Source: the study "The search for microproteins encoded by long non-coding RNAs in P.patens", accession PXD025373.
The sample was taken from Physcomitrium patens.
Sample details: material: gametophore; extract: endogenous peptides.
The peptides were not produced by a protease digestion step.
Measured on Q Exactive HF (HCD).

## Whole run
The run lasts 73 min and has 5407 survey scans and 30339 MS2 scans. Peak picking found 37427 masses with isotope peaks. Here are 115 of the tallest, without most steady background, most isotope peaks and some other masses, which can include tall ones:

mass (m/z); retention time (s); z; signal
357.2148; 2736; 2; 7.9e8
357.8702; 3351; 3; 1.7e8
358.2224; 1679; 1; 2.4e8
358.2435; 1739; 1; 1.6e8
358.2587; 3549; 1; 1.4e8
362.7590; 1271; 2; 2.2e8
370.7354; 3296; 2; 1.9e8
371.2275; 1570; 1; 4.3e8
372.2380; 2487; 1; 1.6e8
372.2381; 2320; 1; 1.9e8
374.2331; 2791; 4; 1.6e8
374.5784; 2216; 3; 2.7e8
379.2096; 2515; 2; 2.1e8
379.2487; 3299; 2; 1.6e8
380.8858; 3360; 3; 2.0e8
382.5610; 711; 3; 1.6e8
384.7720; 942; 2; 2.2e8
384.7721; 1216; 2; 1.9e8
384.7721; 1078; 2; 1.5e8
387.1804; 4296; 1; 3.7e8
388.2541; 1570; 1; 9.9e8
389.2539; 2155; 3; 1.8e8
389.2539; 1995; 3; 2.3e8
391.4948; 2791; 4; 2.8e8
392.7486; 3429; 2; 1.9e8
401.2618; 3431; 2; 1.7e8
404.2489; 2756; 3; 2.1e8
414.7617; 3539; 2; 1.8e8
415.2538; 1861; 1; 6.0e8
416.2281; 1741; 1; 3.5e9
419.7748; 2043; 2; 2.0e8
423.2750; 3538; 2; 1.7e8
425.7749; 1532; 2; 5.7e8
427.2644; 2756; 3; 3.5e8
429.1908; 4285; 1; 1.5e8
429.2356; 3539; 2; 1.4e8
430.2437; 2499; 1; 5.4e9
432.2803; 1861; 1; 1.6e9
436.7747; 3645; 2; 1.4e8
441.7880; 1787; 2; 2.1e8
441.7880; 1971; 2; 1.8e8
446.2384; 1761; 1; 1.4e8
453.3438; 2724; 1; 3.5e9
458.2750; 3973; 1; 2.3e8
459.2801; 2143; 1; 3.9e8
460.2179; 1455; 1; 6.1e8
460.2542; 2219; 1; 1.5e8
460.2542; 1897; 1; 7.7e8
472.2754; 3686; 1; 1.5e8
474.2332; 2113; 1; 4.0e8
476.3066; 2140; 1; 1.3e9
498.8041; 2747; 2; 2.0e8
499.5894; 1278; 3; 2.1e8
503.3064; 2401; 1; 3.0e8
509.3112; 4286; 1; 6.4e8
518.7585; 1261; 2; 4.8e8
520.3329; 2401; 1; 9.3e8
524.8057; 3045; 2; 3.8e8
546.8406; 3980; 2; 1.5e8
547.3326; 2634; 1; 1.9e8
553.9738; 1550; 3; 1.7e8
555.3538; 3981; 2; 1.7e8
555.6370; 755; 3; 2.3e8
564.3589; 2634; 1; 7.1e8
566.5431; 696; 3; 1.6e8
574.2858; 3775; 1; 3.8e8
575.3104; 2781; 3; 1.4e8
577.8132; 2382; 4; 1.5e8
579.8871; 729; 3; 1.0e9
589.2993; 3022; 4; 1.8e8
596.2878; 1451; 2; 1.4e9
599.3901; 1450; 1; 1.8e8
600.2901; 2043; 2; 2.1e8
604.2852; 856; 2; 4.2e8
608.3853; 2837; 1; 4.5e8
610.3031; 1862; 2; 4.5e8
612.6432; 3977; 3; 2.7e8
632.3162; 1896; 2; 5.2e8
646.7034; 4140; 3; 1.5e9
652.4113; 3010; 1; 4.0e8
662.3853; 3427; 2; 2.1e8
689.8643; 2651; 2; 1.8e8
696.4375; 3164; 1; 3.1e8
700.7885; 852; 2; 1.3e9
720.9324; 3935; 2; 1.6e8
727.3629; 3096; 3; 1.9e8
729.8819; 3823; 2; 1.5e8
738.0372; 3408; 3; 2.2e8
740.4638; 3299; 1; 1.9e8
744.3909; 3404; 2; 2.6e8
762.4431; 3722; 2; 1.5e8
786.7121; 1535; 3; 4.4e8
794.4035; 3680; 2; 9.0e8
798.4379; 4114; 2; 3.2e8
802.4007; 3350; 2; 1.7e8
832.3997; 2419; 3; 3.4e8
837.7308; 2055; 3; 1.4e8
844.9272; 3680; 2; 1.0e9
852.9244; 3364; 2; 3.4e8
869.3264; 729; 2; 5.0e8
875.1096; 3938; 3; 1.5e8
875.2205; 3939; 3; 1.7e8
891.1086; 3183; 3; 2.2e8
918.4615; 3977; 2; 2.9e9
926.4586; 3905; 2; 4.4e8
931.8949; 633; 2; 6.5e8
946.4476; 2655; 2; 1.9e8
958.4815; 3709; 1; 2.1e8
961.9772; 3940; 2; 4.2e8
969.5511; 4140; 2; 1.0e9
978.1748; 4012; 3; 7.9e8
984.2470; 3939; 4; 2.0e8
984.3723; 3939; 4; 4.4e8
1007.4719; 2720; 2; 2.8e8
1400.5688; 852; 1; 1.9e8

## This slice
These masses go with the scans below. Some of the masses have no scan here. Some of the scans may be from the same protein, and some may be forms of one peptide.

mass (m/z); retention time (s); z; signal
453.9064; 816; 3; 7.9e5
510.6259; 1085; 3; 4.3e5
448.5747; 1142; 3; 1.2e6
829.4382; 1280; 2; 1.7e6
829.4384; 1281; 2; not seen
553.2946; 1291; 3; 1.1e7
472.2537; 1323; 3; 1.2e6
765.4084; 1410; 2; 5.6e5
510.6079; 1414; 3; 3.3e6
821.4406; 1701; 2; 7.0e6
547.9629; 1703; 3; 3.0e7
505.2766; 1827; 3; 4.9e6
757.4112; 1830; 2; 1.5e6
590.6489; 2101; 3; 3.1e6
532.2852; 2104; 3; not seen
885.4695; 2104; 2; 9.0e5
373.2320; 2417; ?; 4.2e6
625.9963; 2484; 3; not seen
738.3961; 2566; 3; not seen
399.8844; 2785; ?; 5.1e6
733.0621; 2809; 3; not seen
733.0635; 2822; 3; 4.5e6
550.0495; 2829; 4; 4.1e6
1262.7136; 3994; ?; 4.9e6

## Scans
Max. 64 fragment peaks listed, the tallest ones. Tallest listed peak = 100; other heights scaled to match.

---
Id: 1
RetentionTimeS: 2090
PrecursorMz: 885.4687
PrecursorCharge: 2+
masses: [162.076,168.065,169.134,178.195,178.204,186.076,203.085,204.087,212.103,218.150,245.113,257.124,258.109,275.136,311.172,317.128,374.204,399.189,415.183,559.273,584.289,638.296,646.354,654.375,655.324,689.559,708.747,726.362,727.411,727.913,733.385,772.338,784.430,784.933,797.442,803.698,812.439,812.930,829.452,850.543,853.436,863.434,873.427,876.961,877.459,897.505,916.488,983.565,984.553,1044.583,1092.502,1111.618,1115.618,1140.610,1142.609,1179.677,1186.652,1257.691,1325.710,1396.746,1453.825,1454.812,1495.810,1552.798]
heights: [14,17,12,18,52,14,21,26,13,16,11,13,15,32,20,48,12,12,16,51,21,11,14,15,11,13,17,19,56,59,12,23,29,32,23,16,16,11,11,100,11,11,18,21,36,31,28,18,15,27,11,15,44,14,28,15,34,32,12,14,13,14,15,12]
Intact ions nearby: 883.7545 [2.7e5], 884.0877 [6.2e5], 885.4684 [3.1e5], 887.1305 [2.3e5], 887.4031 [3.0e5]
Call: AMNPVAAAKSKAGQAVQGA [0.99]
Fragment ions: [(727.913, "y16 2+ 13C"), (727.411, "y16 2+"), (317.128, "b3"), (1115.618, "y12"), (877.459, "p-NH3 2+ 13C"), (1186.652, "y13"), (1257.691, "y14"), (275.136, "y3"), (784.933, "y17 2+ 13C"), (784.430, "y17 2+"), (916.488, "y10"), (1044.583, "y11"), (584.289, "b6"), (203.085, "b2"), (876.961, "p-NH3 2+"), (311.172, "internal-NPV"), (726.362, "b8"), (812.439, "b17 2+"), (1495.810, "b16"), (258.109, "y3-NH3"), (1140.610, "b12"), (1396.746, "b15"), (1453.825, "y16"), (257.124, "y3-H2O"), (1325.710, "b14"), (374.204, "y4"), (829.452, "y9"), (638.296, "b7-NH3"), (655.324, "b7")]

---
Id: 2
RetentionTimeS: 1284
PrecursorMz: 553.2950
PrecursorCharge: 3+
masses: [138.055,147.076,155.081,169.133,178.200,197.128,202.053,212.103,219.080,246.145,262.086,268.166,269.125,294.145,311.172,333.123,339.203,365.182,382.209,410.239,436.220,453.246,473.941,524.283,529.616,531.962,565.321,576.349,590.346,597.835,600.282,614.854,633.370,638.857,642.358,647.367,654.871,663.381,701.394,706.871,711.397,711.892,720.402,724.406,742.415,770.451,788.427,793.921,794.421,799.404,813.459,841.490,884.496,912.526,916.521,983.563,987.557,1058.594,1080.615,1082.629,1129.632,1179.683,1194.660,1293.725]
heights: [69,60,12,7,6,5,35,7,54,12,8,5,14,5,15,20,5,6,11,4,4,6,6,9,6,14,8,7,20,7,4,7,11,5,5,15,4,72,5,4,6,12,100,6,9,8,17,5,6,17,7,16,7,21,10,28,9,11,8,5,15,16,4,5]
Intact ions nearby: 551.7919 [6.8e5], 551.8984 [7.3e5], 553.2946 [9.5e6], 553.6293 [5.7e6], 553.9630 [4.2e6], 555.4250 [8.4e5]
Call: AM(ox)NPVAAAKSKAGQAVQ [0.99]
Fragment ions: [(720.402, "y15 2+"), (663.381, "y14 2+"), (147.076, "y1"), (219.080, "b2"), (333.123, "b3"), (788.427, "y8"), (311.172, "internal-NPV"), (1129.632, "y12"), (531.962, "p-CH4SO 3+"), (269.125, "b3-CH4SO"), (246.145, "y2"), (155.081, "b2-CH4SO"), (711.892, "y15-NH3 2+"), (382.209, "internal-NPVA"), (1058.594, "y11"), (916.521, "y9"), (987.557, "y10"), (565.321, "y12 2+"), (262.086, "internal-M(ox)N"), (614.854, "y13 2+"), (169.133, "internal-PV-CO"), (212.103, "internal-NP"), (794.421, "y16 2+ 13C"), (529.616, "y16 3+"), (711.397, "y15-H2O 2+"), (268.166, "internal-PVA"), (701.394, "y7"), (197.128, "internal-PV"), (339.203, "internal-PVAA"), (793.921, "y16 2+"), (654.871, "y14-NH3 2+"), (600.282, "b6"), (706.871, "b15 2+"), (410.239, "internal-PVAAA")]

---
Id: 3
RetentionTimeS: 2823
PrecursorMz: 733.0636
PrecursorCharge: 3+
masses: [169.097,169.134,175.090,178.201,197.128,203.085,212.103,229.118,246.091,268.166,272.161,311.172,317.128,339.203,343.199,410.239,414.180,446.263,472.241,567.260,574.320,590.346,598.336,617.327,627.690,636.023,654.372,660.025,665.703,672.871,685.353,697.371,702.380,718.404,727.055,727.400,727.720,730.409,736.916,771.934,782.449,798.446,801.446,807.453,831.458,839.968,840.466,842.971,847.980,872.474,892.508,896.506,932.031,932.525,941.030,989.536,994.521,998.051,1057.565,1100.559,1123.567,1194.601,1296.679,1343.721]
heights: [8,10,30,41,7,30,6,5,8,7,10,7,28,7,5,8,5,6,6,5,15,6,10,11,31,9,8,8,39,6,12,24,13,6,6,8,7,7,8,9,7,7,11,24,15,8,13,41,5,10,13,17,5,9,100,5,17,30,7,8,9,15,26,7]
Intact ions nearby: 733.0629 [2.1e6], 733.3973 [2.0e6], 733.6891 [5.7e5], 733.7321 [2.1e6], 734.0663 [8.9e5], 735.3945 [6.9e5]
Compared with scan 1, the neutral mass is about 427.25 Da heavier. Shared peaks include scan 1's b2 and b3. Shifted by that mass, divided by the ion's charge: that scan's y3 to 702.380 (y7 here), y4 to 801.446 (y8 here), y10 to 1343.721 (y14 here), y16 2+ to 941.030 (y20 2+ here), y17 2+ to 998.051 (y21 2+ here).
Call: AMNPVAAAKSKAGQAVQGAKDLA [0.99]
Fragment ions: [(941.030, "y20 2+"), (842.971, "y18 2+"), (665.703, "y21 3+"), (627.690, "y20 3+"), (998.051, "y21 2+"), (175.090, "a2"), (203.085, "b2"), (317.128, "b3"), (807.453, "y17 2+"), (574.320, "y6"), (702.380, "y7"), (892.508, "y19 2+"), (685.353, "y7-NH3"), (801.446, "y8"), (169.134, "internal-PV-CO"), (771.934, "y16 2+"), (932.525, "y20-NH3 2+"), (246.091, "internal-MN"), (410.239, "internal-PVAAA"), (798.446, "y17-H2O 2+"), (1343.721, "y14"), (268.166, "internal-PVA"), (1057.565, "y11"), (311.172, "internal-NPV"), (339.203, "internal-PVAA"), (197.128, "internal-PV"), (727.055, "p-H2O 3+"), (212.103, "internal-NP"), (446.263, "y4"), (932.031, "y20-H2O 2+"), (414.180, "b4"), (989.536, "y21-NH3 2+"), (229.118, "internal-DL"), (567.260, "b6-NH3")]

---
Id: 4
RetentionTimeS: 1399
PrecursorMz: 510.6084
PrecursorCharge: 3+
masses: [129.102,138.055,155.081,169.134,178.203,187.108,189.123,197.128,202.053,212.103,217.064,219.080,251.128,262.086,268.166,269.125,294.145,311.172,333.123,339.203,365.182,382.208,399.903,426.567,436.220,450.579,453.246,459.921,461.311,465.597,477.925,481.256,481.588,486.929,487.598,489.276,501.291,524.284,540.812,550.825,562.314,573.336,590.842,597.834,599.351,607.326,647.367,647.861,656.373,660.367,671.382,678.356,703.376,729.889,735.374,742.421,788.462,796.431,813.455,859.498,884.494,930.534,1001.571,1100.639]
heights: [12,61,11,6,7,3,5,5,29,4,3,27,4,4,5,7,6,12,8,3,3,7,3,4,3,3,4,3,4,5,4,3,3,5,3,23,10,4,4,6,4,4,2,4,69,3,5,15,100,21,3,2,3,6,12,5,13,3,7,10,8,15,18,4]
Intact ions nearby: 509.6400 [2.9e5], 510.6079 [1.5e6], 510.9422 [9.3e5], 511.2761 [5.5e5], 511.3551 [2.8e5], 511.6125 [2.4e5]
Relative to scan 2, this peptide measures about 128.06 Da lighter. Recurring here: that scan's b2 and b3. Shifted by that mass: that scan's y7 to 573.336 (y6 here), y8 to 660.367 (y7 here), y9 to 788.462 (y8 here), y10 to 859.498 (y9 here), y11 to 930.534 (y10 here).
Call: AM(ox)NPVAAAKSKAGQAV [0.99]
Fragment ions: [(656.373, "y14 2+"), (599.351, "y13 2+"), (219.080, "b2"), (489.276, "p-CH4SO 3+"), (660.367, "y7"), (1001.571, "y11"), (647.861, "y14-NH3 2+"), (930.534, "y10"), (788.462, "y8"), (311.172, "internal-NPV"), (155.081, "b2-CH4SO"), (501.291, "y11 2+"), (859.498, "y9"), (333.123, "b3"), (382.208, "internal-NPVA"), (269.125, "b3-CH4SO"), (729.889, "y15 2+"), (550.825, "y12 2+"), (169.134, "internal-PV-CO"), (268.166, "internal-PVA"), (189.123, "y2"), (486.929, "y15 3+"), (647.367, "y14-H2O 2+"), (197.128, "internal-PV"), (212.103, "internal-NP"), (262.086, "internal-M(ox)N"), (573.336, "y6"), (1100.639, "y12"), (399.903, "y13 3+"), (339.203, "internal-PVAA"), (607.326, "b13 2+"), (590.842, "y13-NH3 2+"), (678.356, "b8-CH4SO")]

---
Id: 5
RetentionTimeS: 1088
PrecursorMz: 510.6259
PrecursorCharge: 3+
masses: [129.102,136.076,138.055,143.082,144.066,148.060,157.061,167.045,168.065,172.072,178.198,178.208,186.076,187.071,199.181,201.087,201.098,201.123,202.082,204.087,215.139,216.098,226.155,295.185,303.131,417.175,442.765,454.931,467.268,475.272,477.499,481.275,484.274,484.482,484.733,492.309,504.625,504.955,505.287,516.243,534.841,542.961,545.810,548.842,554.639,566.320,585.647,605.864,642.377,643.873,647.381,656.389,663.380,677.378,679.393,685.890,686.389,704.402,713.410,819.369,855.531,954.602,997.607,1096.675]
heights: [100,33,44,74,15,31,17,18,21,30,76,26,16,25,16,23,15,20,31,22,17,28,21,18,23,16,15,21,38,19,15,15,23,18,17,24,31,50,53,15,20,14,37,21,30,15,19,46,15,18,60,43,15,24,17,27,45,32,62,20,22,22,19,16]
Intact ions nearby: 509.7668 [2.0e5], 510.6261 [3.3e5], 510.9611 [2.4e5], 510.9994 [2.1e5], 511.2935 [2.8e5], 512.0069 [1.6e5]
Call: AAGESKKVLIVNTNS-(amid) [0.99]
Fragment ions: [(143.082, "b2"), (713.410, "b14 2+"), (647.381, "b13-H2O 2+"), (505.287, "p-NH3 3+ 13C"), (504.955, "p-NH3 3+"), (605.864, "b12 2+"), (656.389, "b13 2+"), (704.402, "b14-H2O 2+"), (504.625, "p-H2O 3+"), (202.082, "y2-NH3"), (685.890, "y13-NH3 2+"), (303.131, "y3-NH3"), (548.842, "b11 2+"), (997.607, "b10"), (1096.675, "b11"), (417.175, "y4-NH3"), (516.243, "y5-NH3"), (201.098, "y2-H2O"), (442.765, "b9 2+")]

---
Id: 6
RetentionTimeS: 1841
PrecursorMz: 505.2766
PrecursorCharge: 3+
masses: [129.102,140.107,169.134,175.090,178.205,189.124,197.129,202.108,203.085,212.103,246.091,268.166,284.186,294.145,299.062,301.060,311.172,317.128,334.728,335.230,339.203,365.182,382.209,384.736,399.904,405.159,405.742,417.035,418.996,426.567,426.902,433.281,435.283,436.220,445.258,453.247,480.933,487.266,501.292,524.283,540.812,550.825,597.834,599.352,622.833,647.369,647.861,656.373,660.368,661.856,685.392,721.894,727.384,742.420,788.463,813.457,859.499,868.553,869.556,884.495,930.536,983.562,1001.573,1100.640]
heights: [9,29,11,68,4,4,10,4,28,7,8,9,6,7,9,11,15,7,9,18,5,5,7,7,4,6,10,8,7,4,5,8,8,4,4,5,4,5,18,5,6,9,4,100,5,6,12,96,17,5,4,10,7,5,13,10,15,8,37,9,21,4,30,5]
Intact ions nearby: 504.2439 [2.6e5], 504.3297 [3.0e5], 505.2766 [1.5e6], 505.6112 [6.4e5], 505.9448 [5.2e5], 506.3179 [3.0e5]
Relative to scan 4, this peptide measures about 16.00 Da lighter. The peaks in common include that scan's y10, y11, y11 2+, y12, y12 2+, y13 2+, y13 3+ and y14 2+. Moved by the same mass, divided by the ion's charge: scan 4's b2 to 203.085, b3 to 317.128, y15 2+ to 721.894.
Call: AMNPVAAAKSKAGQAV [0.99]
Fragment ions: [(599.352, "y13 2+"), (656.373, "y14 2+"), (175.090, "a2"), (1001.573, "y11"), (203.085, "b2"), (930.536, "y10"), (501.292, "y11 2+"), (660.368, "y7"), (859.499, "y9"), (311.172, "internal-NPV"), (788.463, "y8"), (647.861, "y14-NH3 2+"), (169.134, "internal-PV-CO"), (197.129, "internal-PV"), (721.894, "y15 2+"), (268.166, "internal-PVA"), (550.825, "y12 2+"), (246.091, "internal-MN"), (212.103, "internal-NP"), (382.209, "internal-NPVA"), (317.128, "b3"), (647.369, "y14-H2O 2+"), (1100.640, "y12"), (339.203, "internal-PVAA"), (983.562, "y11-H2O"), (399.904, "y13 3+"), (189.124, "y2")]

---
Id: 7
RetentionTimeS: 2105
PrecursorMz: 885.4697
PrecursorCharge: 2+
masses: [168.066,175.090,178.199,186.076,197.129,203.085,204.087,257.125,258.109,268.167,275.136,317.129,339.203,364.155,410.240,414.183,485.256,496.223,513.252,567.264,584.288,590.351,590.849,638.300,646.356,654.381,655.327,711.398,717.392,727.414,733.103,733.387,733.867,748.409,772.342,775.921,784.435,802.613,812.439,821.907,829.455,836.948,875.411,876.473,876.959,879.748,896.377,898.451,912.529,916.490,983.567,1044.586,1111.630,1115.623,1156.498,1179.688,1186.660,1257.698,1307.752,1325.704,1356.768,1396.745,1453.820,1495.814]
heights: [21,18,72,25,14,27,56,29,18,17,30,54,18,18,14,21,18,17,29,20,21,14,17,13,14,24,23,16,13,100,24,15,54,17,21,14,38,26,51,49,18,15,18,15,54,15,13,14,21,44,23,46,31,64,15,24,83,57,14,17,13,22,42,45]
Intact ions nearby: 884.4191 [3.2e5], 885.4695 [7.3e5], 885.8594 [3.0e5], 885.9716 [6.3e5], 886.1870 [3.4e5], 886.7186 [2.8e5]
The same precursor as scan 1 and at about the same time. Recurring here: scan 1's y10, y11, y12, y13, y14, y16, y16 2+ and y17 2+.
Call: AMNPVAAAKSKAGQAVQGA [0.99]
Fragment ions: [(727.414, "y16 2+"), (1186.660, "y13"), (1115.623, "y12"), (1257.698, "y14"), (317.129, "b3"), (876.959, "p-NH3 2+"), (812.439, "b17 2+"), (1044.586, "y11"), (1495.814, "b16"), (916.490, "y10"), (1453.820, "y16"), (784.435, "y17 2+"), (275.136, "y3"), (513.252, "b5"), (257.125, "y3-H2O"), (203.085, "b2"), (655.327, "b7"), (1396.745, "b15"), (414.183, "b4"), (584.288, "b6"), (567.264, "b6-NH3"), (175.090, "a2"), (339.203, "internal-PVAA"), (258.109, "y3-NH3"), (829.455, "y9"), (485.256, "a5"), (1325.704, "b14"), (496.223, "b5-NH3"), (748.409, "b16 2+"), (268.167, "internal-PVA"), (876.473, "p-H2O 2+"), (197.129, "internal-PV"), (410.240, "internal-PVAAA"), (775.921, "y17-NH3 2+"), (1356.768, "y15"), (638.300, "b7-NH3")]

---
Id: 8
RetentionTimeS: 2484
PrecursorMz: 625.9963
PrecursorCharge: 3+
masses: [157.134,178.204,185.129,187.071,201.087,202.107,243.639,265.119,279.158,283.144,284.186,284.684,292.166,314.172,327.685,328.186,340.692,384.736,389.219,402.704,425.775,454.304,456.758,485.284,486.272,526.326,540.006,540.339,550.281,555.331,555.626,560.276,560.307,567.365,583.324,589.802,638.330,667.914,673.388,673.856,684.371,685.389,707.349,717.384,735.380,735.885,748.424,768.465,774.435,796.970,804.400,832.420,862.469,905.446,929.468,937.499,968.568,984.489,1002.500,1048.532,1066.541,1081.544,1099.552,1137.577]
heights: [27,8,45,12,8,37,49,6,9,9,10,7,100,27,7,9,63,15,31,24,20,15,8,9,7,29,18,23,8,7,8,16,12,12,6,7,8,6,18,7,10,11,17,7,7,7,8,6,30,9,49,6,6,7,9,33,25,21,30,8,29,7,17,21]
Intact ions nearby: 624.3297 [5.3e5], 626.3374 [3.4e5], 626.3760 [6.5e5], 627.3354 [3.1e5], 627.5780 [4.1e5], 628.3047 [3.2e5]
Call: PPPPPPPPPPTPFGGRPSS [0.99]
Fragment ions: [(292.166, "b3"), (804.400, "y8"), (389.219, "b4"), (1002.500, "y10"), (402.704, "y8 2+"), (984.489, "y10-H2O"), (707.349, "y7"), (1099.552, "y11"), (560.276, "y6"), (638.330, "y13-H2O 2+"), (550.281, "y11 2+"), (735.885, "y15-H2O 2+ 13C"), (589.802, "y12-H2O 2+"), (1081.544, "y11-H2O"), (486.272, "b5"), (735.380, "y15-H2O 2+"), (555.331, "a6"), (905.446, "y9"), (583.324, "b6")]

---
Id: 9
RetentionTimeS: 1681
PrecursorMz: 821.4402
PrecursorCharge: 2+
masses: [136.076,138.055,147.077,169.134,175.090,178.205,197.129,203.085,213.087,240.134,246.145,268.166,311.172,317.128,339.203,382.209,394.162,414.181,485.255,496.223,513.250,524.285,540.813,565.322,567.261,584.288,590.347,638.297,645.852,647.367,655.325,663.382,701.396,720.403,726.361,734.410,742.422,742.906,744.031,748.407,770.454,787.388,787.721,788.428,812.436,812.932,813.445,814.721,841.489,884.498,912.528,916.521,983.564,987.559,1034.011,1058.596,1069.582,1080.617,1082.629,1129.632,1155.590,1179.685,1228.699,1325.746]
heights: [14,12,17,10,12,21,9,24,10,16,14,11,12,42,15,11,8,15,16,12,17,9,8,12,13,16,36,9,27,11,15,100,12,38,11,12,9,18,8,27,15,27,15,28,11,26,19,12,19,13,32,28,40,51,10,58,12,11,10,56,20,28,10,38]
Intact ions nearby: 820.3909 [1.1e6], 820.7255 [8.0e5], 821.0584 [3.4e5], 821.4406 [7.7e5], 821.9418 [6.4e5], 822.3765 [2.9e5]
Compared with scan 2, this peptide measures about 16.00 Da lighter. The peaks in common include scan 2's y8, y9, y10, y11, y12, y12 2+, y14 2+ and y15 2+. Moved by the same mass: scan 2's b2 to 203.085, b3 to 317.128, b6 to 584.288.
Call: AMNPVAAAKSKAGQAVQ [0.99]
Fragment ions: [(663.382, "y14 2+"), (1058.596, "y11"), (1129.632, "y12"), (987.559, "y10"), (317.128, "b3"), (720.403, "y15 2+"), (1325.746, "y14"), (916.521, "y9"), (788.428, "y8"), (748.407, "b16 2+"), (812.932, "p-NH3 2+"), (203.085, "b2"), (513.250, "b5"), (147.077, "y1"), (584.288, "b6"), (485.255, "a5"), (655.325, "b7"), (414.181, "b4"), (339.203, "internal-PVAA"), (246.145, "y2"), (567.261, "b6-NH3"), (311.172, "internal-NPV"), (565.322, "y12 2+"), (496.223, "b5-NH3"), (175.090, "a2"), (701.396, "y7"), (1069.582, "b11"), (268.166, "internal-PVA"), (812.436, "p-H2O 2+"), (726.361, "b8"), (382.209, "internal-NPVA"), (1228.699, "y13"), (169.134, "internal-PV-CO"), (197.129, "internal-PV"), (638.297, "b7-NH3")]

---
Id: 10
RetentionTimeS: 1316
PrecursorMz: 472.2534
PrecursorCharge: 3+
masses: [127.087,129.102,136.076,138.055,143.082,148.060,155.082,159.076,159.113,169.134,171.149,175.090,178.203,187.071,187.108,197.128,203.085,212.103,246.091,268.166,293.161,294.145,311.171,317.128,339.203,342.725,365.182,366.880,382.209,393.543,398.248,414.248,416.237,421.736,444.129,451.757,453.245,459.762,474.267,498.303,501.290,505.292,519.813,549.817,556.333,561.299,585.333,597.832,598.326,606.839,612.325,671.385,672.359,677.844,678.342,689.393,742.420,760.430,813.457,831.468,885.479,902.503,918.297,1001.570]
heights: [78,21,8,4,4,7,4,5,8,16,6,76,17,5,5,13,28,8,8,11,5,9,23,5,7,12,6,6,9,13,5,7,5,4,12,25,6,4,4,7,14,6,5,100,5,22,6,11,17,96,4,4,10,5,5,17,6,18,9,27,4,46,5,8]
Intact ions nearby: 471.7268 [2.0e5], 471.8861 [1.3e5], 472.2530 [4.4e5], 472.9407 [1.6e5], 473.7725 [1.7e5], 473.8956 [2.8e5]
Relative to scan 6, this peptide measures about 99.07 Da lighter. The peaks in common include that scan's b2 and b3. Moved by the same mass: that scan's y7 to 561.299 (y6 here), y8 to 689.393 (y7 here), y9 to 760.430 (y8 here), y10 to 831.468 (y9 here), y11 to 902.503 (y10 here).
Call: AMNPVAAAKSKAGQA [0.99]
Fragment ions: [(549.817, "y12 2+"), (606.839, "y13 2+"), (175.090, "a2"), (902.503, "y10"), (203.085, "b2"), (831.468, "y9"), (451.757, "y10 2+"), (311.171, "internal-NPV"), (561.299, "y6"), (760.430, "y8"), (689.393, "y7"), (598.326, "y13-NH3 2+"), (169.134, "internal-PV-CO"), (501.290, "y11 2+"), (197.128, "internal-PV"), (268.166, "internal-PVA"), (597.832, "y13-H2O 2+"), (672.359, "y14 2+"), (382.209, "internal-NPVA"), (813.457, "y9-H2O"), (212.103, "internal-NP"), (246.091, "internal-MN"), (1001.570, "y11"), (339.203, "internal-PVAA"), (742.420, "y8-H2O"), (366.880, "y12 3+"), (416.237, "y9 2+"), (317.128, "b3"), (671.385, "y7-H2O"), (474.267, "y5"), (885.479, "y10-NH3"), (143.082, "internal-AA")]

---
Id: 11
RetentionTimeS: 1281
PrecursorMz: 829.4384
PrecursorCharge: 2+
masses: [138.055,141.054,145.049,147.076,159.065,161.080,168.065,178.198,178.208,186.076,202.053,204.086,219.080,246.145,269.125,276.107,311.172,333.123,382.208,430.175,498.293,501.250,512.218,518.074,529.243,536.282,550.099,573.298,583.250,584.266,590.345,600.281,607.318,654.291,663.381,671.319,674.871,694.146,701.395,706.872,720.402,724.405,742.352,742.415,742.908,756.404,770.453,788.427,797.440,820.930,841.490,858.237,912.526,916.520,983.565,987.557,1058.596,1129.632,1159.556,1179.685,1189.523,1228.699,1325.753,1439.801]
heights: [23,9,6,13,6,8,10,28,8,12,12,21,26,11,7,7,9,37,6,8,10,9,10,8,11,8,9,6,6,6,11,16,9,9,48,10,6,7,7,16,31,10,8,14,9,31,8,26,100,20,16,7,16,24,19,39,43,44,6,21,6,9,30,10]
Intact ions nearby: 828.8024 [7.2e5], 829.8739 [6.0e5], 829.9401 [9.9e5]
The same neutral mass as scan 2, at another charge and at about the same time. The peaks in common include that scan's y7, y8, y9, y10, y11, y12, y14 2+ and y15 2+.
Call: AM(ox)NPVAAAKSKAGQAVQ [0.99]
Fragment ions: [(797.440, "p-CH4SO 2+"), (663.381, "y14 2+"), (1129.632, "y12"), (1058.596, "y11"), (987.557, "y10"), (333.123, "b3"), (720.402, "y15 2+"), (756.404, "b16 2+"), (1325.753, "y14"), (788.427, "y8"), (219.080, "b2"), (916.520, "y9"), (820.930, "p-NH3 2+"), (600.281, "b6"), (706.872, "b15 2+"), (147.076, "y1"), (246.145, "y2"), (529.243, "b5"), (671.319, "b7"), (512.218, "b5-NH3"), (1439.801, "y15"), (654.291, "b7-NH3"), (1228.699, "y13"), (501.250, "a5"), (607.318, "b13 2+"), (311.172, "internal-NPV"), (742.352, "b8"), (536.282, "b6-CH4SO"), (430.175, "b4"), (701.395, "y7"), (269.125, "b3-CH4SO"), (382.208, "internal-NPVA"), (573.298, "y6"), (583.250, "b6-NH3")]

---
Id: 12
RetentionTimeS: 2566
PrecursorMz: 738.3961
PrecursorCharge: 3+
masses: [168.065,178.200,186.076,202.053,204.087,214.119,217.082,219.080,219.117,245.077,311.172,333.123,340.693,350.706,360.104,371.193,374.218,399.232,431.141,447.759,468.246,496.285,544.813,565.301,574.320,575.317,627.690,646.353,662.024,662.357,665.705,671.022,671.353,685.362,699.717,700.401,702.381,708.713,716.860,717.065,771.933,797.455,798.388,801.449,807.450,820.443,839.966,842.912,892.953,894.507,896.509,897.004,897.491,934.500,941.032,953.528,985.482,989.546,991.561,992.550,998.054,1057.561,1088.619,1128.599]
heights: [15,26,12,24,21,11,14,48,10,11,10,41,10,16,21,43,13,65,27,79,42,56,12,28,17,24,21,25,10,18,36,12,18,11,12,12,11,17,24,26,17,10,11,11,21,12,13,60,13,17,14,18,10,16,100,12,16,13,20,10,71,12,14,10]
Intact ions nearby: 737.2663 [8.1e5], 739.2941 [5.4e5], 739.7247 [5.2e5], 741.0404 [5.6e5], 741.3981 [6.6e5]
Relative to scan 3, the neutral mass is about 16.00 Da heavier. Recurring here: scan 3's y8, y11, y16 2+, y17 2+, y20 2+, y20 3+, y21 2+ and y21 3+. Moved by the same mass: that scan's b2 to 219.080, b3 to 333.123.
Call: AM(ox)NPVAAAKSKAGQAVQGAKDLA [0.90]
Fragment ions: [(941.032, "y20 2+"), (998.054, "y21 2+"), (219.080, "b2"), (333.123, "b3"), (665.705, "y21 3+"), (717.065, "p-CH4SO 3+"), (807.450, "y17 2+"), (627.690, "y20 3+"), (671.353, "b14 2+"), (771.933, "y16 2+"), (574.320, "y6"), (989.546, "y21-NH3 2+"), (820.443, "b17 2+"), (1057.561, "y11"), (801.449, "y8"), (702.381, "y7"), (214.119, "internal-AAA"), (1128.599, "y12"), (311.172, "internal-NPV")]

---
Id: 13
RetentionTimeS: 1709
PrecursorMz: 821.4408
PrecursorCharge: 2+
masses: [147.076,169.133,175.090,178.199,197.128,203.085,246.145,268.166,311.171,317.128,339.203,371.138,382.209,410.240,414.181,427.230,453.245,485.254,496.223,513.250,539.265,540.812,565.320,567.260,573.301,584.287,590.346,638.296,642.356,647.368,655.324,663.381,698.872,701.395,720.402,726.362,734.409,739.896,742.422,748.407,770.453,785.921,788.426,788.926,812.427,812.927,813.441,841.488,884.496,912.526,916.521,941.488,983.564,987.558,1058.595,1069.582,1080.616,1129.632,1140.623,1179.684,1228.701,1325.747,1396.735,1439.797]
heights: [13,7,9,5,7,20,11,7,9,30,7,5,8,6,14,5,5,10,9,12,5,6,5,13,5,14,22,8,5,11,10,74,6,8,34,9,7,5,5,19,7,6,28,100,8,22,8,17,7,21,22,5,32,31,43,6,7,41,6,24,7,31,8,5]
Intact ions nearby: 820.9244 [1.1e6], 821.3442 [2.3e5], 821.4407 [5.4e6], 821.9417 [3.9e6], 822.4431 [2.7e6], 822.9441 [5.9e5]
Same precursor as scan 9 and at about the same time. Shared peaks include that scan's y10, y11, y12, y12 2+, y13, y14, y14 2+ and y15 2+.
Call: AMNPVAAAKSKAGQAVQ [0.99]
Fragment ions: [(663.381, "y14 2+"), (1058.595, "y11"), (1129.632, "y12"), (720.402, "y15 2+"), (1325.747, "y14"), (987.558, "y10"), (317.128, "b3"), (788.426, "y8"), (916.521, "y9"), (812.927, "p-NH3 2+"), (203.085, "b2"), (748.407, "b16 2+"), (414.181, "b4"), (584.287, "b6"), (147.076, "y1"), (567.260, "b6-NH3"), (513.250, "b5"), (246.145, "y2"), (655.324, "b7"), (485.254, "a5"), (175.090, "a2"), (311.171, "internal-NPV"), (726.362, "b8"), (496.223, "b5-NH3"), (638.296, "b7-NH3"), (382.209, "internal-NPVA"), (1396.735, "b15"), (701.395, "y7"), (169.133, "internal-PV-CO"), (268.166, "internal-PVA"), (1228.701, "y13"), (339.203, "internal-PVAA"), (197.128, "internal-PV"), (1140.623, "b12"), (1069.582, "b11"), (698.872, "b15 2+"), (410.240, "internal-PVAAA"), (785.921, "y16 2+"), (565.320, "y12 2+"), (739.896, "b16-NH3 2+"), (573.301, "y6"), (427.230, "y4-H2O"), (941.488, "b10"), (1439.797, "y15")]

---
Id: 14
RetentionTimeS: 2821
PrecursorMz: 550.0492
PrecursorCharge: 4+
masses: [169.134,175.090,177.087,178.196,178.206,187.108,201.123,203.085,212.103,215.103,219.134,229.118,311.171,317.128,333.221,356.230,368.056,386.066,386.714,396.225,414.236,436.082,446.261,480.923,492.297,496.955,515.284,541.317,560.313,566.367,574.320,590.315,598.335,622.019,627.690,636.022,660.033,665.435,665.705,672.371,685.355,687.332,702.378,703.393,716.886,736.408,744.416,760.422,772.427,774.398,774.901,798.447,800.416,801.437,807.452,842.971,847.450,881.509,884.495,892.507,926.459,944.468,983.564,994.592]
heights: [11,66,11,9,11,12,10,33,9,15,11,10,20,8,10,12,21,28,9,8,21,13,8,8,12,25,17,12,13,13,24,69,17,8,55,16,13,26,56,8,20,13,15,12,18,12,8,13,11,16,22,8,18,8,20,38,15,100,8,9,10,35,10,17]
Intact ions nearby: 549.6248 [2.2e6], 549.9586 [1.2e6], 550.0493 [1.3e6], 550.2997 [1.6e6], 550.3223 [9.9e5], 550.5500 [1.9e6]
The same neutral mass as scan 3, in a different charge state and at about the same time. Shared peaks include that scan's y4, y6, y7, y17 2+, y18 2+, y19 2+, y20 3+ and y21 3+.
Call: AMNPVAAAKSKAGQAVQGAKDLA [0.99]
Fragment ions: [(590.315, "b13-H2O 2+"), (175.090, "a2"), (665.705, "y21 3+"), (627.690, "y20 3+"), (842.971, "y18 2+"), (203.085, "b2"), (574.320, "y6"), (685.355, "y7-NH3"), (807.452, "y17 2+"), (311.171, "internal-NPV"), (702.378, "y7"), (736.408, "y15 2+"), (892.507, "y19 2+"), (672.371, "y14 2+"), (798.447, "y17-H2O 2+"), (317.128, "b3"), (446.261, "y4")]
Probable second peptide in the scan: VDDAKSALSGLGDKLTG (3+, m/z 549.62): y2 177.087, b2 215.103, b7 687.332, y8 760.422, b8 800.416, y9 847.450, b10 944.468

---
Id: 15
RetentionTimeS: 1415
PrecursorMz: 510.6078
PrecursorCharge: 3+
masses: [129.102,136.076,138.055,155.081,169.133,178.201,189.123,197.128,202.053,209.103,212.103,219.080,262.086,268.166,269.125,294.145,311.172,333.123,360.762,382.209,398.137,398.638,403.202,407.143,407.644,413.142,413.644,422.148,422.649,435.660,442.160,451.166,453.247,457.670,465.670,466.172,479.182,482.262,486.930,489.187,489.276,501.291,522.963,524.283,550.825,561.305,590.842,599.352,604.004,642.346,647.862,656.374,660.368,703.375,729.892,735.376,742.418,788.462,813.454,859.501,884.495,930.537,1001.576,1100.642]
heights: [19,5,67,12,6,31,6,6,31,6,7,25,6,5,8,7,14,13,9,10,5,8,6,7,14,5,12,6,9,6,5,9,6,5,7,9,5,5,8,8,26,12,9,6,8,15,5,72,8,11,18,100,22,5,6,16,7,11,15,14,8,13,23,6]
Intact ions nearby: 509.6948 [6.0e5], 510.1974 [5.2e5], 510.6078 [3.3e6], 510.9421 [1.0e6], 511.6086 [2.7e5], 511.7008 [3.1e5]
Same precursor as scan 4 and at about the same time. The peaks in common include scan 4's y11, y11 2+, y12, y12 2+, y13 2+, y14 2+, y15 2+ and y15 3+.
Call: AM(ox)NPVAAAKSKAGQAV [0.99]
Fragment ions: [(656.374, "y14 2+"), (599.352, "y13 2+"), (489.276, "p-CH4SO 3+"), (219.080, "b2"), (1001.576, "y11"), (660.368, "y7"), (647.862, "y14-NH3 2+"), (859.501, "y9"), (311.172, "internal-NPV"), (930.537, "y10"), (333.123, "b3"), (501.291, "y11 2+"), (155.081, "b2-CH4SO"), (788.462, "y8"), (382.209, "internal-NPVA"), (486.930, "y15 3+"), (269.125, "b3-CH4SO"), (550.825, "y12 2+"), (212.103, "internal-NP"), (197.128, "internal-PV"), (262.086, "internal-M(ox)N"), (1100.642, "y12"), (729.892, "y15 2+"), (169.133, "internal-PV-CO"), (189.123, "y2"), (268.166, "internal-PVA"), (590.842, "y13-NH3 2+")]

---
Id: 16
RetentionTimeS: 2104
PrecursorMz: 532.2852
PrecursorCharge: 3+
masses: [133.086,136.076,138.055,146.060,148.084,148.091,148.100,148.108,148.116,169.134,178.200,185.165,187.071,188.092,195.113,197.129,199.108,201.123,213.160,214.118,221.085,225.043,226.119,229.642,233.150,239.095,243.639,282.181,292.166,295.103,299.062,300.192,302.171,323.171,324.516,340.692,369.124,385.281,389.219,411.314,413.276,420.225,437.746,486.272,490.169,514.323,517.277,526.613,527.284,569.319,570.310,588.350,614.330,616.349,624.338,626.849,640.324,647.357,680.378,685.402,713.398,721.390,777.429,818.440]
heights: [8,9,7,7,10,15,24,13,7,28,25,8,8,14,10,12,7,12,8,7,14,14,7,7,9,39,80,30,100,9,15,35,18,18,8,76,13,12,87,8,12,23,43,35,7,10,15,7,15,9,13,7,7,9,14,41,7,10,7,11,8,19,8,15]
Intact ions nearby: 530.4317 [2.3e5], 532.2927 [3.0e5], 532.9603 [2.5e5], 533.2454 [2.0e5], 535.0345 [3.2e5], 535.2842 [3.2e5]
Call: no confident match

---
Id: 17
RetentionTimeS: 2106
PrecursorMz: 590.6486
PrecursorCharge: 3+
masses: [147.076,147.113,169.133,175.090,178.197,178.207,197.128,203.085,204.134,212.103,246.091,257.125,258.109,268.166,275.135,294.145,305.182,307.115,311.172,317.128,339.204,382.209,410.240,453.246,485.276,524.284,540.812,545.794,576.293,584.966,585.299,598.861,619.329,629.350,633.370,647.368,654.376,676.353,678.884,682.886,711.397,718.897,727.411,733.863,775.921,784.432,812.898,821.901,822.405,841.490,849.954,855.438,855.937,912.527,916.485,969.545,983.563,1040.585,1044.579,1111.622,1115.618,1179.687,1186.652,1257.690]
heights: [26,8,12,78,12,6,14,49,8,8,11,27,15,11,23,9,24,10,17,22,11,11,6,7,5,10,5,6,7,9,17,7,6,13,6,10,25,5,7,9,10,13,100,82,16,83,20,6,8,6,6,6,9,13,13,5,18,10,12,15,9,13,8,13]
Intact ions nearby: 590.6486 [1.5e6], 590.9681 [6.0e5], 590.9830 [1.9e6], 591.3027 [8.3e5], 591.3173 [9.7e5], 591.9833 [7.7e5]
The same neutral mass as scan 7, at another charge and at about the same time. Recurring here: that scan's y3, y10, y11, y12, y13, y14, y16 2+ and y17 2+.
Call: AMNPVAAAKSKAGQAVQGA [0.99]
Fragment ions: [(727.411, "y16 2+"), (784.432, "y17 2+"), (175.090, "a2"), (203.085, "b2"), (257.125, "y3-H2O"), (147.076, "y2"), (275.135, "y3"), (317.128, "b3"), (311.172, "internal-NPV"), (775.921, "y17-NH3 2+"), (258.109, "y3-NH3"), (197.128, "internal-PV"), (718.897, "y16-NH3 2+"), (629.350, "y14 2+"), (1257.690, "y14"), (916.485, "y10"), (1044.579, "y11"), (169.133, "internal-PV-CO"), (382.209, "internal-NPVA"), (268.166, "internal-PVA"), (339.204, "internal-PVAA"), (246.091, "internal-MN"), (1115.618, "y12"), (1186.652, "y13"), (212.103, "internal-NP"), (678.884, "y15 2+"), (849.954, "y18 2+"), (410.240, "internal-PVAAA"), (485.276, "y16 3+")]

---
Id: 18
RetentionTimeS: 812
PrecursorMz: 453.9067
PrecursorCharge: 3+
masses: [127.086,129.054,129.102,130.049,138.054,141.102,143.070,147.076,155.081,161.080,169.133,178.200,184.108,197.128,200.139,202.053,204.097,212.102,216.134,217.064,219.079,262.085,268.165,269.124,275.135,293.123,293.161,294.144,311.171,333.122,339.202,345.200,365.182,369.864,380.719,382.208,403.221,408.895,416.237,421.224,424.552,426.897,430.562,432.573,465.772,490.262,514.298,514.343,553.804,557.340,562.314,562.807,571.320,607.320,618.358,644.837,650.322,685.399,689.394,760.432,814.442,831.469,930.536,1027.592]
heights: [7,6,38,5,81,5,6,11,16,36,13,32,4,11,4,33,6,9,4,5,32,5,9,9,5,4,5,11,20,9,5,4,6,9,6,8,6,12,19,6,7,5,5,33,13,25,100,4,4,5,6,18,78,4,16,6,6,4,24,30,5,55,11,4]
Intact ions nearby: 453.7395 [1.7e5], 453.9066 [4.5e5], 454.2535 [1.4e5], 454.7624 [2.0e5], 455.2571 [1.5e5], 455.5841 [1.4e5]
Relative to scan 15, this peptide measures about 170.10 Da lighter. Shared peaks include scan 15's b2 and b3. Moved by the same mass: scan 15's y7 to 490.262 (y5 here), y8 to 618.358 (y6 here), y9 to 689.394 (y7 here), y10 to 760.432 (y8 here), y11 to 831.469 (y9 here).
Call: AM(ox)NPVAAAKSKAGQ [0.99]
Fragment ions: [(514.298, "y11 2+"), (571.320, "y12 2+"), (831.469, "y9"), (432.573, "p-CH4SO 3+"), (219.079, "b2"), (760.432, "y8"), (490.262, "y5"), (689.394, "y7"), (311.171, "internal-NPV"), (416.237, "y9 2+"), (562.807, "y12-NH3 2+"), (618.358, "y6"), (155.081, "b2-CH4SO"), (169.133, "internal-PV-CO"), (465.772, "y10 2+"), (147.076, "y1"), (930.536, "y10"), (197.128, "internal-PV"), (212.102, "internal-NP"), (333.122, "b3"), (268.165, "internal-PVA"), (269.124, "b3-CH4SO"), (382.208, "internal-NPVA"), (380.719, "y8 2+"), (644.837, "y13 2+"), (204.097, "y2"), (562.314, "y12-H2O 2+"), (262.085, "internal-M(ox)N"), (275.135, "y3"), (339.202, "internal-PVAA"), (814.442, "y9-NH3"), (130.049, "y1-NH3"), (345.200, "y7 2+"), (1027.592, "y11"), (216.134, "internal-KS"), (607.320, "b13 2+"), (200.139, "internal-AK"), (184.108, "internal-NP-CO")]

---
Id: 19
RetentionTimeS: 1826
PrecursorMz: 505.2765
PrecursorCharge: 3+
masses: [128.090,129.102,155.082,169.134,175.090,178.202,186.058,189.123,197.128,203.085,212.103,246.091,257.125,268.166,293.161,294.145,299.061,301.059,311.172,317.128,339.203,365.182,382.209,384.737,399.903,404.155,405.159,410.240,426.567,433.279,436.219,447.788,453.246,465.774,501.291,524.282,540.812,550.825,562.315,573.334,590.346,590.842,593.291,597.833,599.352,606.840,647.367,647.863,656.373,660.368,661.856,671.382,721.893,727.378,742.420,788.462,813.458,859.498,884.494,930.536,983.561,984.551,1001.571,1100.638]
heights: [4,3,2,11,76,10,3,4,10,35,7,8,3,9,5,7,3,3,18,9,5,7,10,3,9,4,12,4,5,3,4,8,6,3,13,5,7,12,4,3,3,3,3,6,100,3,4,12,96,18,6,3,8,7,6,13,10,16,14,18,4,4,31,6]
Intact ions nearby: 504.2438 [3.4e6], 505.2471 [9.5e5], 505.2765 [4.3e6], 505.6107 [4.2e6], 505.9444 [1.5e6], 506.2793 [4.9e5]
The same precursor as scan 6 and at about the same time. Shared peaks include scan 6's y11, y11 2+, y12, y12 2+, y13 2+, y13 3+, y14 2+ and y15 2+.
Call: AMNPVAAAKSKAGQAV [0.99]
Fragment ions: [(599.352, "y13 2+"), (656.373, "y14 2+"), (175.090, "a2"), (203.085, "b2"), (1001.571, "y11"), (311.172, "internal-NPV"), (930.536, "y10"), (660.368, "y7"), (859.498, "y9"), (788.462, "y8"), (501.291, "y11 2+"), (647.863, "y14-NH3 2+"), (550.825, "y12 2+"), (169.134, "internal-PV-CO"), (197.128, "internal-PV"), (382.209, "internal-NPVA"), (399.903, "y13 3+"), (268.166, "internal-PVA"), (317.128, "b3"), (246.091, "internal-MN"), (721.893, "y15 2+"), (212.103, "internal-NP"), (1100.638, "y12"), (339.203, "internal-PVAA"), (983.561, "y11-H2O"), (410.240, "internal-PVAAA"), (647.367, "y14-H2O 2+"), (189.123, "y2"), (984.551, "y11-NH3"), (465.774, "y10 2+"), (573.334, "y6"), (590.842, "y13-NH3 2+"), (590.346, "y13-H2O 2+"), (257.125, "internal-AGQ")]

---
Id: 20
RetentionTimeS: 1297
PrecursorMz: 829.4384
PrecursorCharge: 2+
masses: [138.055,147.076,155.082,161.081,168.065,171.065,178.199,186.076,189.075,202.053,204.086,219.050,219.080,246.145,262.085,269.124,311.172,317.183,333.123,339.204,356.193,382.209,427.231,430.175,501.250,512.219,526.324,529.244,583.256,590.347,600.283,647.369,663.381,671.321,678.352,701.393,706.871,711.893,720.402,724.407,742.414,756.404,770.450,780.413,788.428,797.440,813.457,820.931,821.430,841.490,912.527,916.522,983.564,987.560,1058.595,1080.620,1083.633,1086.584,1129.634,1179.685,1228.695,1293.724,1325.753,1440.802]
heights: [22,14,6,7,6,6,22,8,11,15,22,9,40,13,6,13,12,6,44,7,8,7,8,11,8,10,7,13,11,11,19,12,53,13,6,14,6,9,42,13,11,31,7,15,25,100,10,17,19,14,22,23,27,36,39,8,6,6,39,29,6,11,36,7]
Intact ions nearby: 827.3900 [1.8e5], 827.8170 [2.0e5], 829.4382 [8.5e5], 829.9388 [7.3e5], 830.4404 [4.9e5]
The same precursor as scan 11 and at about the same time. Shared peaks include that scan's y9, y10, y11, y12, y13, y14, y14 2+ and y15 2+.
Call: AM(ox)NPVAAAKSKAGQAVQ [0.99]
Fragment ions: [(797.440, "p-CH4SO 2+"), (663.381, "y14 2+"), (333.123, "b3"), (720.402, "y15 2+"), (219.080, "b2"), (1058.595, "y11"), (1129.634, "y12"), (987.560, "y10"), (1325.753, "y14"), (756.404, "b16 2+"), (788.428, "y8"), (916.522, "y9"), (821.430, "p-NH3 2+ 13C"), (600.283, "b6"), (820.931, "p-NH3 2+"), (147.076, "y1"), (701.393, "y7"), (246.145, "y2"), (269.124, "b3-CH4SO"), (671.321, "b7"), (529.244, "b5"), (311.172, "internal-NPV"), (430.175, "b4"), (583.256, "b6-NH3"), (512.219, "b5-NH3"), (711.893, "y15-NH3 2+"), (501.250, "a5"), (427.231, "y4-H2O"), (356.193, "internal-GQAV"), (382.209, "internal-NPVA"), (339.204, "internal-PVAA"), (155.082, "b2-CH4SO"), (317.183, "y3"), (1228.695, "y13"), (706.871, "b15 2+"), (262.085, "internal-M(ox)N"), (678.352, "b8-CH4SO")]

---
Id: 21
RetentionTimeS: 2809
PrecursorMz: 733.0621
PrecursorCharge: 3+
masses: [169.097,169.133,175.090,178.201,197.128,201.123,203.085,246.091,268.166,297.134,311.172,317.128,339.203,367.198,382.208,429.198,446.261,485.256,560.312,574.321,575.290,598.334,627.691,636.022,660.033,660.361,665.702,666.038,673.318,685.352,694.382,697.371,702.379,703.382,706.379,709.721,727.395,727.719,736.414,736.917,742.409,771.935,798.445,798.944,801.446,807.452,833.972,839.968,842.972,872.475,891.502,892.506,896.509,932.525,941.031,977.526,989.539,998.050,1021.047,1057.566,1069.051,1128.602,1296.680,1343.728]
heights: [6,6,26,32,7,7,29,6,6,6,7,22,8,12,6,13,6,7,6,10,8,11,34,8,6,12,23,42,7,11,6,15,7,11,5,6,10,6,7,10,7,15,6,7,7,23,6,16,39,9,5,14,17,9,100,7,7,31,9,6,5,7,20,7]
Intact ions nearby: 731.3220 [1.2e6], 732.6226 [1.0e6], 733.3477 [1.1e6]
The same neutral mass as scan 14, at another charge and at about the same time. Shared peaks include scan 14's y6, y7, y15 2+, y17 2+, y18 2+, y19 2+, y20 3+ and y21 3+.
Call: AMNPVAAAKSKAGQAVQGAKDLA [0.99]
Fragment ions: [(941.031, "y20 2+"), (666.038, "y21 3+ 13C"), (842.972, "y18 2+"), (627.691, "y20 3+"), (998.050, "y21 2+"), (203.085, "b2"), (175.090, "a2"), (807.452, "y17 2+"), (665.702, "y21 3+"), (317.128, "b3"), (771.935, "y16 2+"), (892.506, "y19 2+"), (685.352, "y7-NH3"), (736.917, "y15 2+ 13C"), (727.395, "p-NH3 3+"), (574.321, "y6"), (932.525, "y20-NH3 2+"), (339.203, "internal-PVAA"), (311.172, "internal-NPV"), (702.379, "y7"), (989.539, "y21-NH3 2+"), (1343.728, "y14"), (736.414, "y15 2+"), (801.446, "y8"), (1128.602, "y12"), (197.128, "internal-PV"), (798.944, "y17-NH3 2+"), (246.091, "internal-MN"), (446.261, "y4"), (169.133, "internal-PV-CO"), (382.208, "internal-NPVA"), (833.972, "y18-H2O 2+"), (268.166, "internal-PVA"), (798.445, "y17-H2O 2+"), (1057.566, "y11")]

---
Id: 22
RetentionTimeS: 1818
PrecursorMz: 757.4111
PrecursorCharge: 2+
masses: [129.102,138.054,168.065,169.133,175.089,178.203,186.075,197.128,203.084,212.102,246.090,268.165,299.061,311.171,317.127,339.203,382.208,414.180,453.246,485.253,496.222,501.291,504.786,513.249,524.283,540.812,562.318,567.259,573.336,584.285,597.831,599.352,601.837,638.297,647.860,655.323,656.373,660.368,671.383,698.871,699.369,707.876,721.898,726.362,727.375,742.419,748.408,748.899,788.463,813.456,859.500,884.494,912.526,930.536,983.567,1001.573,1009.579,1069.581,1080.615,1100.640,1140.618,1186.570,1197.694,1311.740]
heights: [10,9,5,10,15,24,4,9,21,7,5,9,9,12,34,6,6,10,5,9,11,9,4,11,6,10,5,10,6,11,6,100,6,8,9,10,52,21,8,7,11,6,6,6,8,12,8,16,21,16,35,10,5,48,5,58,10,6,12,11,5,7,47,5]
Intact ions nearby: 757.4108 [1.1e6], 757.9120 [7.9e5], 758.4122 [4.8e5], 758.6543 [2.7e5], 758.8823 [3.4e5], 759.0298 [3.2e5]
The same neutral mass as scan 19, in a different charge state and at about the same time. Recurring here: scan 19's y9, y10, y11, y11 2+, y12, y13 2+, y14 2+ and y15 2+.
Call: AMNPVAAAKSKAGQAV [0.99]
Fragment ions: [(599.352, "y13 2+"), (1001.573, "y11"), (656.373, "y14 2+"), (930.536, "y10"), (1197.694, "y13"), (859.500, "y9"), (317.127, "b3"), (660.368, "y7"), (788.463, "y8"), (203.084, "b2"), (748.899, "p-NH3 2+"), (175.089, "a2"), (311.171, "internal-NPV"), (1100.640, "y12"), (513.249, "b5"), (496.222, "b5-NH3"), (584.285, "b6"), (699.369, "b15 2+ 13C"), (414.180, "b4"), (567.259, "b6-NH3"), (169.133, "internal-PV-CO"), (655.323, "b7"), (501.291, "y11 2+"), (485.253, "a5"), (197.128, "internal-PV"), (647.860, "y14-NH3 2+"), (268.165, "internal-PVA"), (748.408, "p-H2O 2+"), (638.297, "b7-NH3"), (698.871, "b15 2+"), (212.102, "internal-NP"), (573.336, "y6"), (726.362, "b8"), (721.898, "y15 2+"), (382.208, "internal-NPVA"), (339.203, "internal-PVAA"), (1069.581, "b11"), (983.567, "y11-H2O"), (246.090, "internal-MN"), (1311.740, "y14"), (1140.618, "b12"), (912.526, "y10-H2O")]

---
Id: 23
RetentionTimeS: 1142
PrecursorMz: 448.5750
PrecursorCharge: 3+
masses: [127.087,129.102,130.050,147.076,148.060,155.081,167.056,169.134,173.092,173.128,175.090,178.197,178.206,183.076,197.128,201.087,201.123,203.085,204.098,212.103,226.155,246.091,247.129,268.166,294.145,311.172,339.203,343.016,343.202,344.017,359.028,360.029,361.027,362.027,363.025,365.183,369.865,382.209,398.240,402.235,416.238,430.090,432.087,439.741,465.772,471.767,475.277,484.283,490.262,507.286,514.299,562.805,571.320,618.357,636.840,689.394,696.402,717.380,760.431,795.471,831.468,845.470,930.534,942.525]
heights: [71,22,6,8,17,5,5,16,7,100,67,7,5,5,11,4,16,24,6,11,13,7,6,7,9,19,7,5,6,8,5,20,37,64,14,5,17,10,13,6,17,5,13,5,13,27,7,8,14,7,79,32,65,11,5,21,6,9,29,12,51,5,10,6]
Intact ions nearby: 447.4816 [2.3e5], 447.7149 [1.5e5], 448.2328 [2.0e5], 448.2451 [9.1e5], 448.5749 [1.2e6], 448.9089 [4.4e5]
Compared with scan 18, the neutral mass is about 16.00 Da lighter. Shared peaks include scan 18's y7, y8, y9, y9 2+, y10, y10 2+, y11 2+ and y12 2+. Moved by the same mass, divided by the ion's charge: that scan's b2 to 203.085, y13 2+ to 636.840.
Call: AMNPVAAAKSKAGQ [0.99]
Fragment ions: [(514.299, "y11 2+"), (175.090, "a2"), (571.320, "y12 2+"), (831.468, "y9"), (562.805, "y12-NH3 2+"), (760.431, "y8"), (203.085, "b2"), (689.394, "y7"), (311.172, "internal-NPV"), (416.238, "y9 2+"), (490.262, "y5"), (465.772, "y10 2+"), (618.357, "y6"), (382.209, "internal-NPVA"), (930.534, "y10"), (147.076, "y1"), (268.166, "internal-PVA"), (339.203, "internal-PVAA"), (343.202, "y11 3+"), (130.050, "y1-NH3"), (204.098, "y2"), (636.840, "y13 2+")]

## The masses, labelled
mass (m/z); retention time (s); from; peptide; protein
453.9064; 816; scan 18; AM(ox)NPVAAAKSKAGQ; Uncharacterized protein (A9RXR2)
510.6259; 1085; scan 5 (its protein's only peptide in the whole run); AAGESKKVLIVNTNS-(amid); NAD-dependent epimerase/dehydratase domain-containing protein (A0A7I4DCI4) (rests on one peptide)
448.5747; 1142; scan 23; AMNPVAAAKSKAGQ; Uncharacterized protein (A9RXR2)
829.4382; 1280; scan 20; AM(ox)NPVAAAKSKAGQAVQ; Uncharacterized protein (A9RXR2)
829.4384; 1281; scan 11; AM(ox)NPVAAAKSKAGQAVQ; Uncharacterized protein (A9RXR2)
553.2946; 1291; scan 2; AM(ox)NPVAAAKSKAGQAVQ; Uncharacterized protein (A9RXR2)
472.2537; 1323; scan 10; AMNPVAAAKSKAGQA; Uncharacterized protein (A9RXR2)
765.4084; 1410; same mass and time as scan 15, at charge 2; AM(ox)NPVAAAKSKAGQAV; Uncharacterized protein (A9RXR2)
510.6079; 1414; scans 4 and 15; AM(ox)NPVAAAKSKAGQAV; Uncharacterized protein (A9RXR2)
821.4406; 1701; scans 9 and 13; AMNPVAAAKSKAGQAVQ; Uncharacterized protein (A9RXR2)
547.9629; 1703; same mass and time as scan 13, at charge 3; AMNPVAAAKSKAGQAVQ; Uncharacterized protein (A9RXR2)
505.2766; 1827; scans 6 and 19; AMNPVAAAKSKAGQAV; Uncharacterized protein (A9RXR2)
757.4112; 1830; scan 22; AMNPVAAAKSKAGQAV; Uncharacterized protein (A9RXR2)
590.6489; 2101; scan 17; AMNPVAAAKSKAGQAVQGA; Uncharacterized protein (A9RXR2)
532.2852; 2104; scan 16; unassigned; -
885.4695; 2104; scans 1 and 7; AMNPVAAAKSKAGQAVQGA; Uncharacterized protein (A9RXR2)
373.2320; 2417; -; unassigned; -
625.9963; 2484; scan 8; PPPPPPPPPPTPFGGRPSS; Formin-like protein (C7BGM8)
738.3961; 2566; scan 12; AM(ox)NPVAAAKSKAGQAVQGAKDLA; Uncharacterized protein (A9RXR2)
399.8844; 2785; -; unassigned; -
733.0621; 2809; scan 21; AMNPVAAAKSKAGQAVQGAKDLA; Uncharacterized protein (A9RXR2)
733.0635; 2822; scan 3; AMNPVAAAKSKAGQAVQGAKDLA; Uncharacterized protein (A9RXR2)
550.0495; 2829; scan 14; AMNPVAAAKSKAGQAVQGAKDLA; Uncharacterized protein (A9RXR2)
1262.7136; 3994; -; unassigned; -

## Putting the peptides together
- Scans 1, 2, 3, 4, 6, 7, 9, 10, 11, 12, 13, 14, 15, 17, 18, 19, 20, 21, 22 and 23: 6 peptides of Uncharacterized protein (LOC112291085, A9RXR2). These scans cover residues 87-109 of its 306 residues.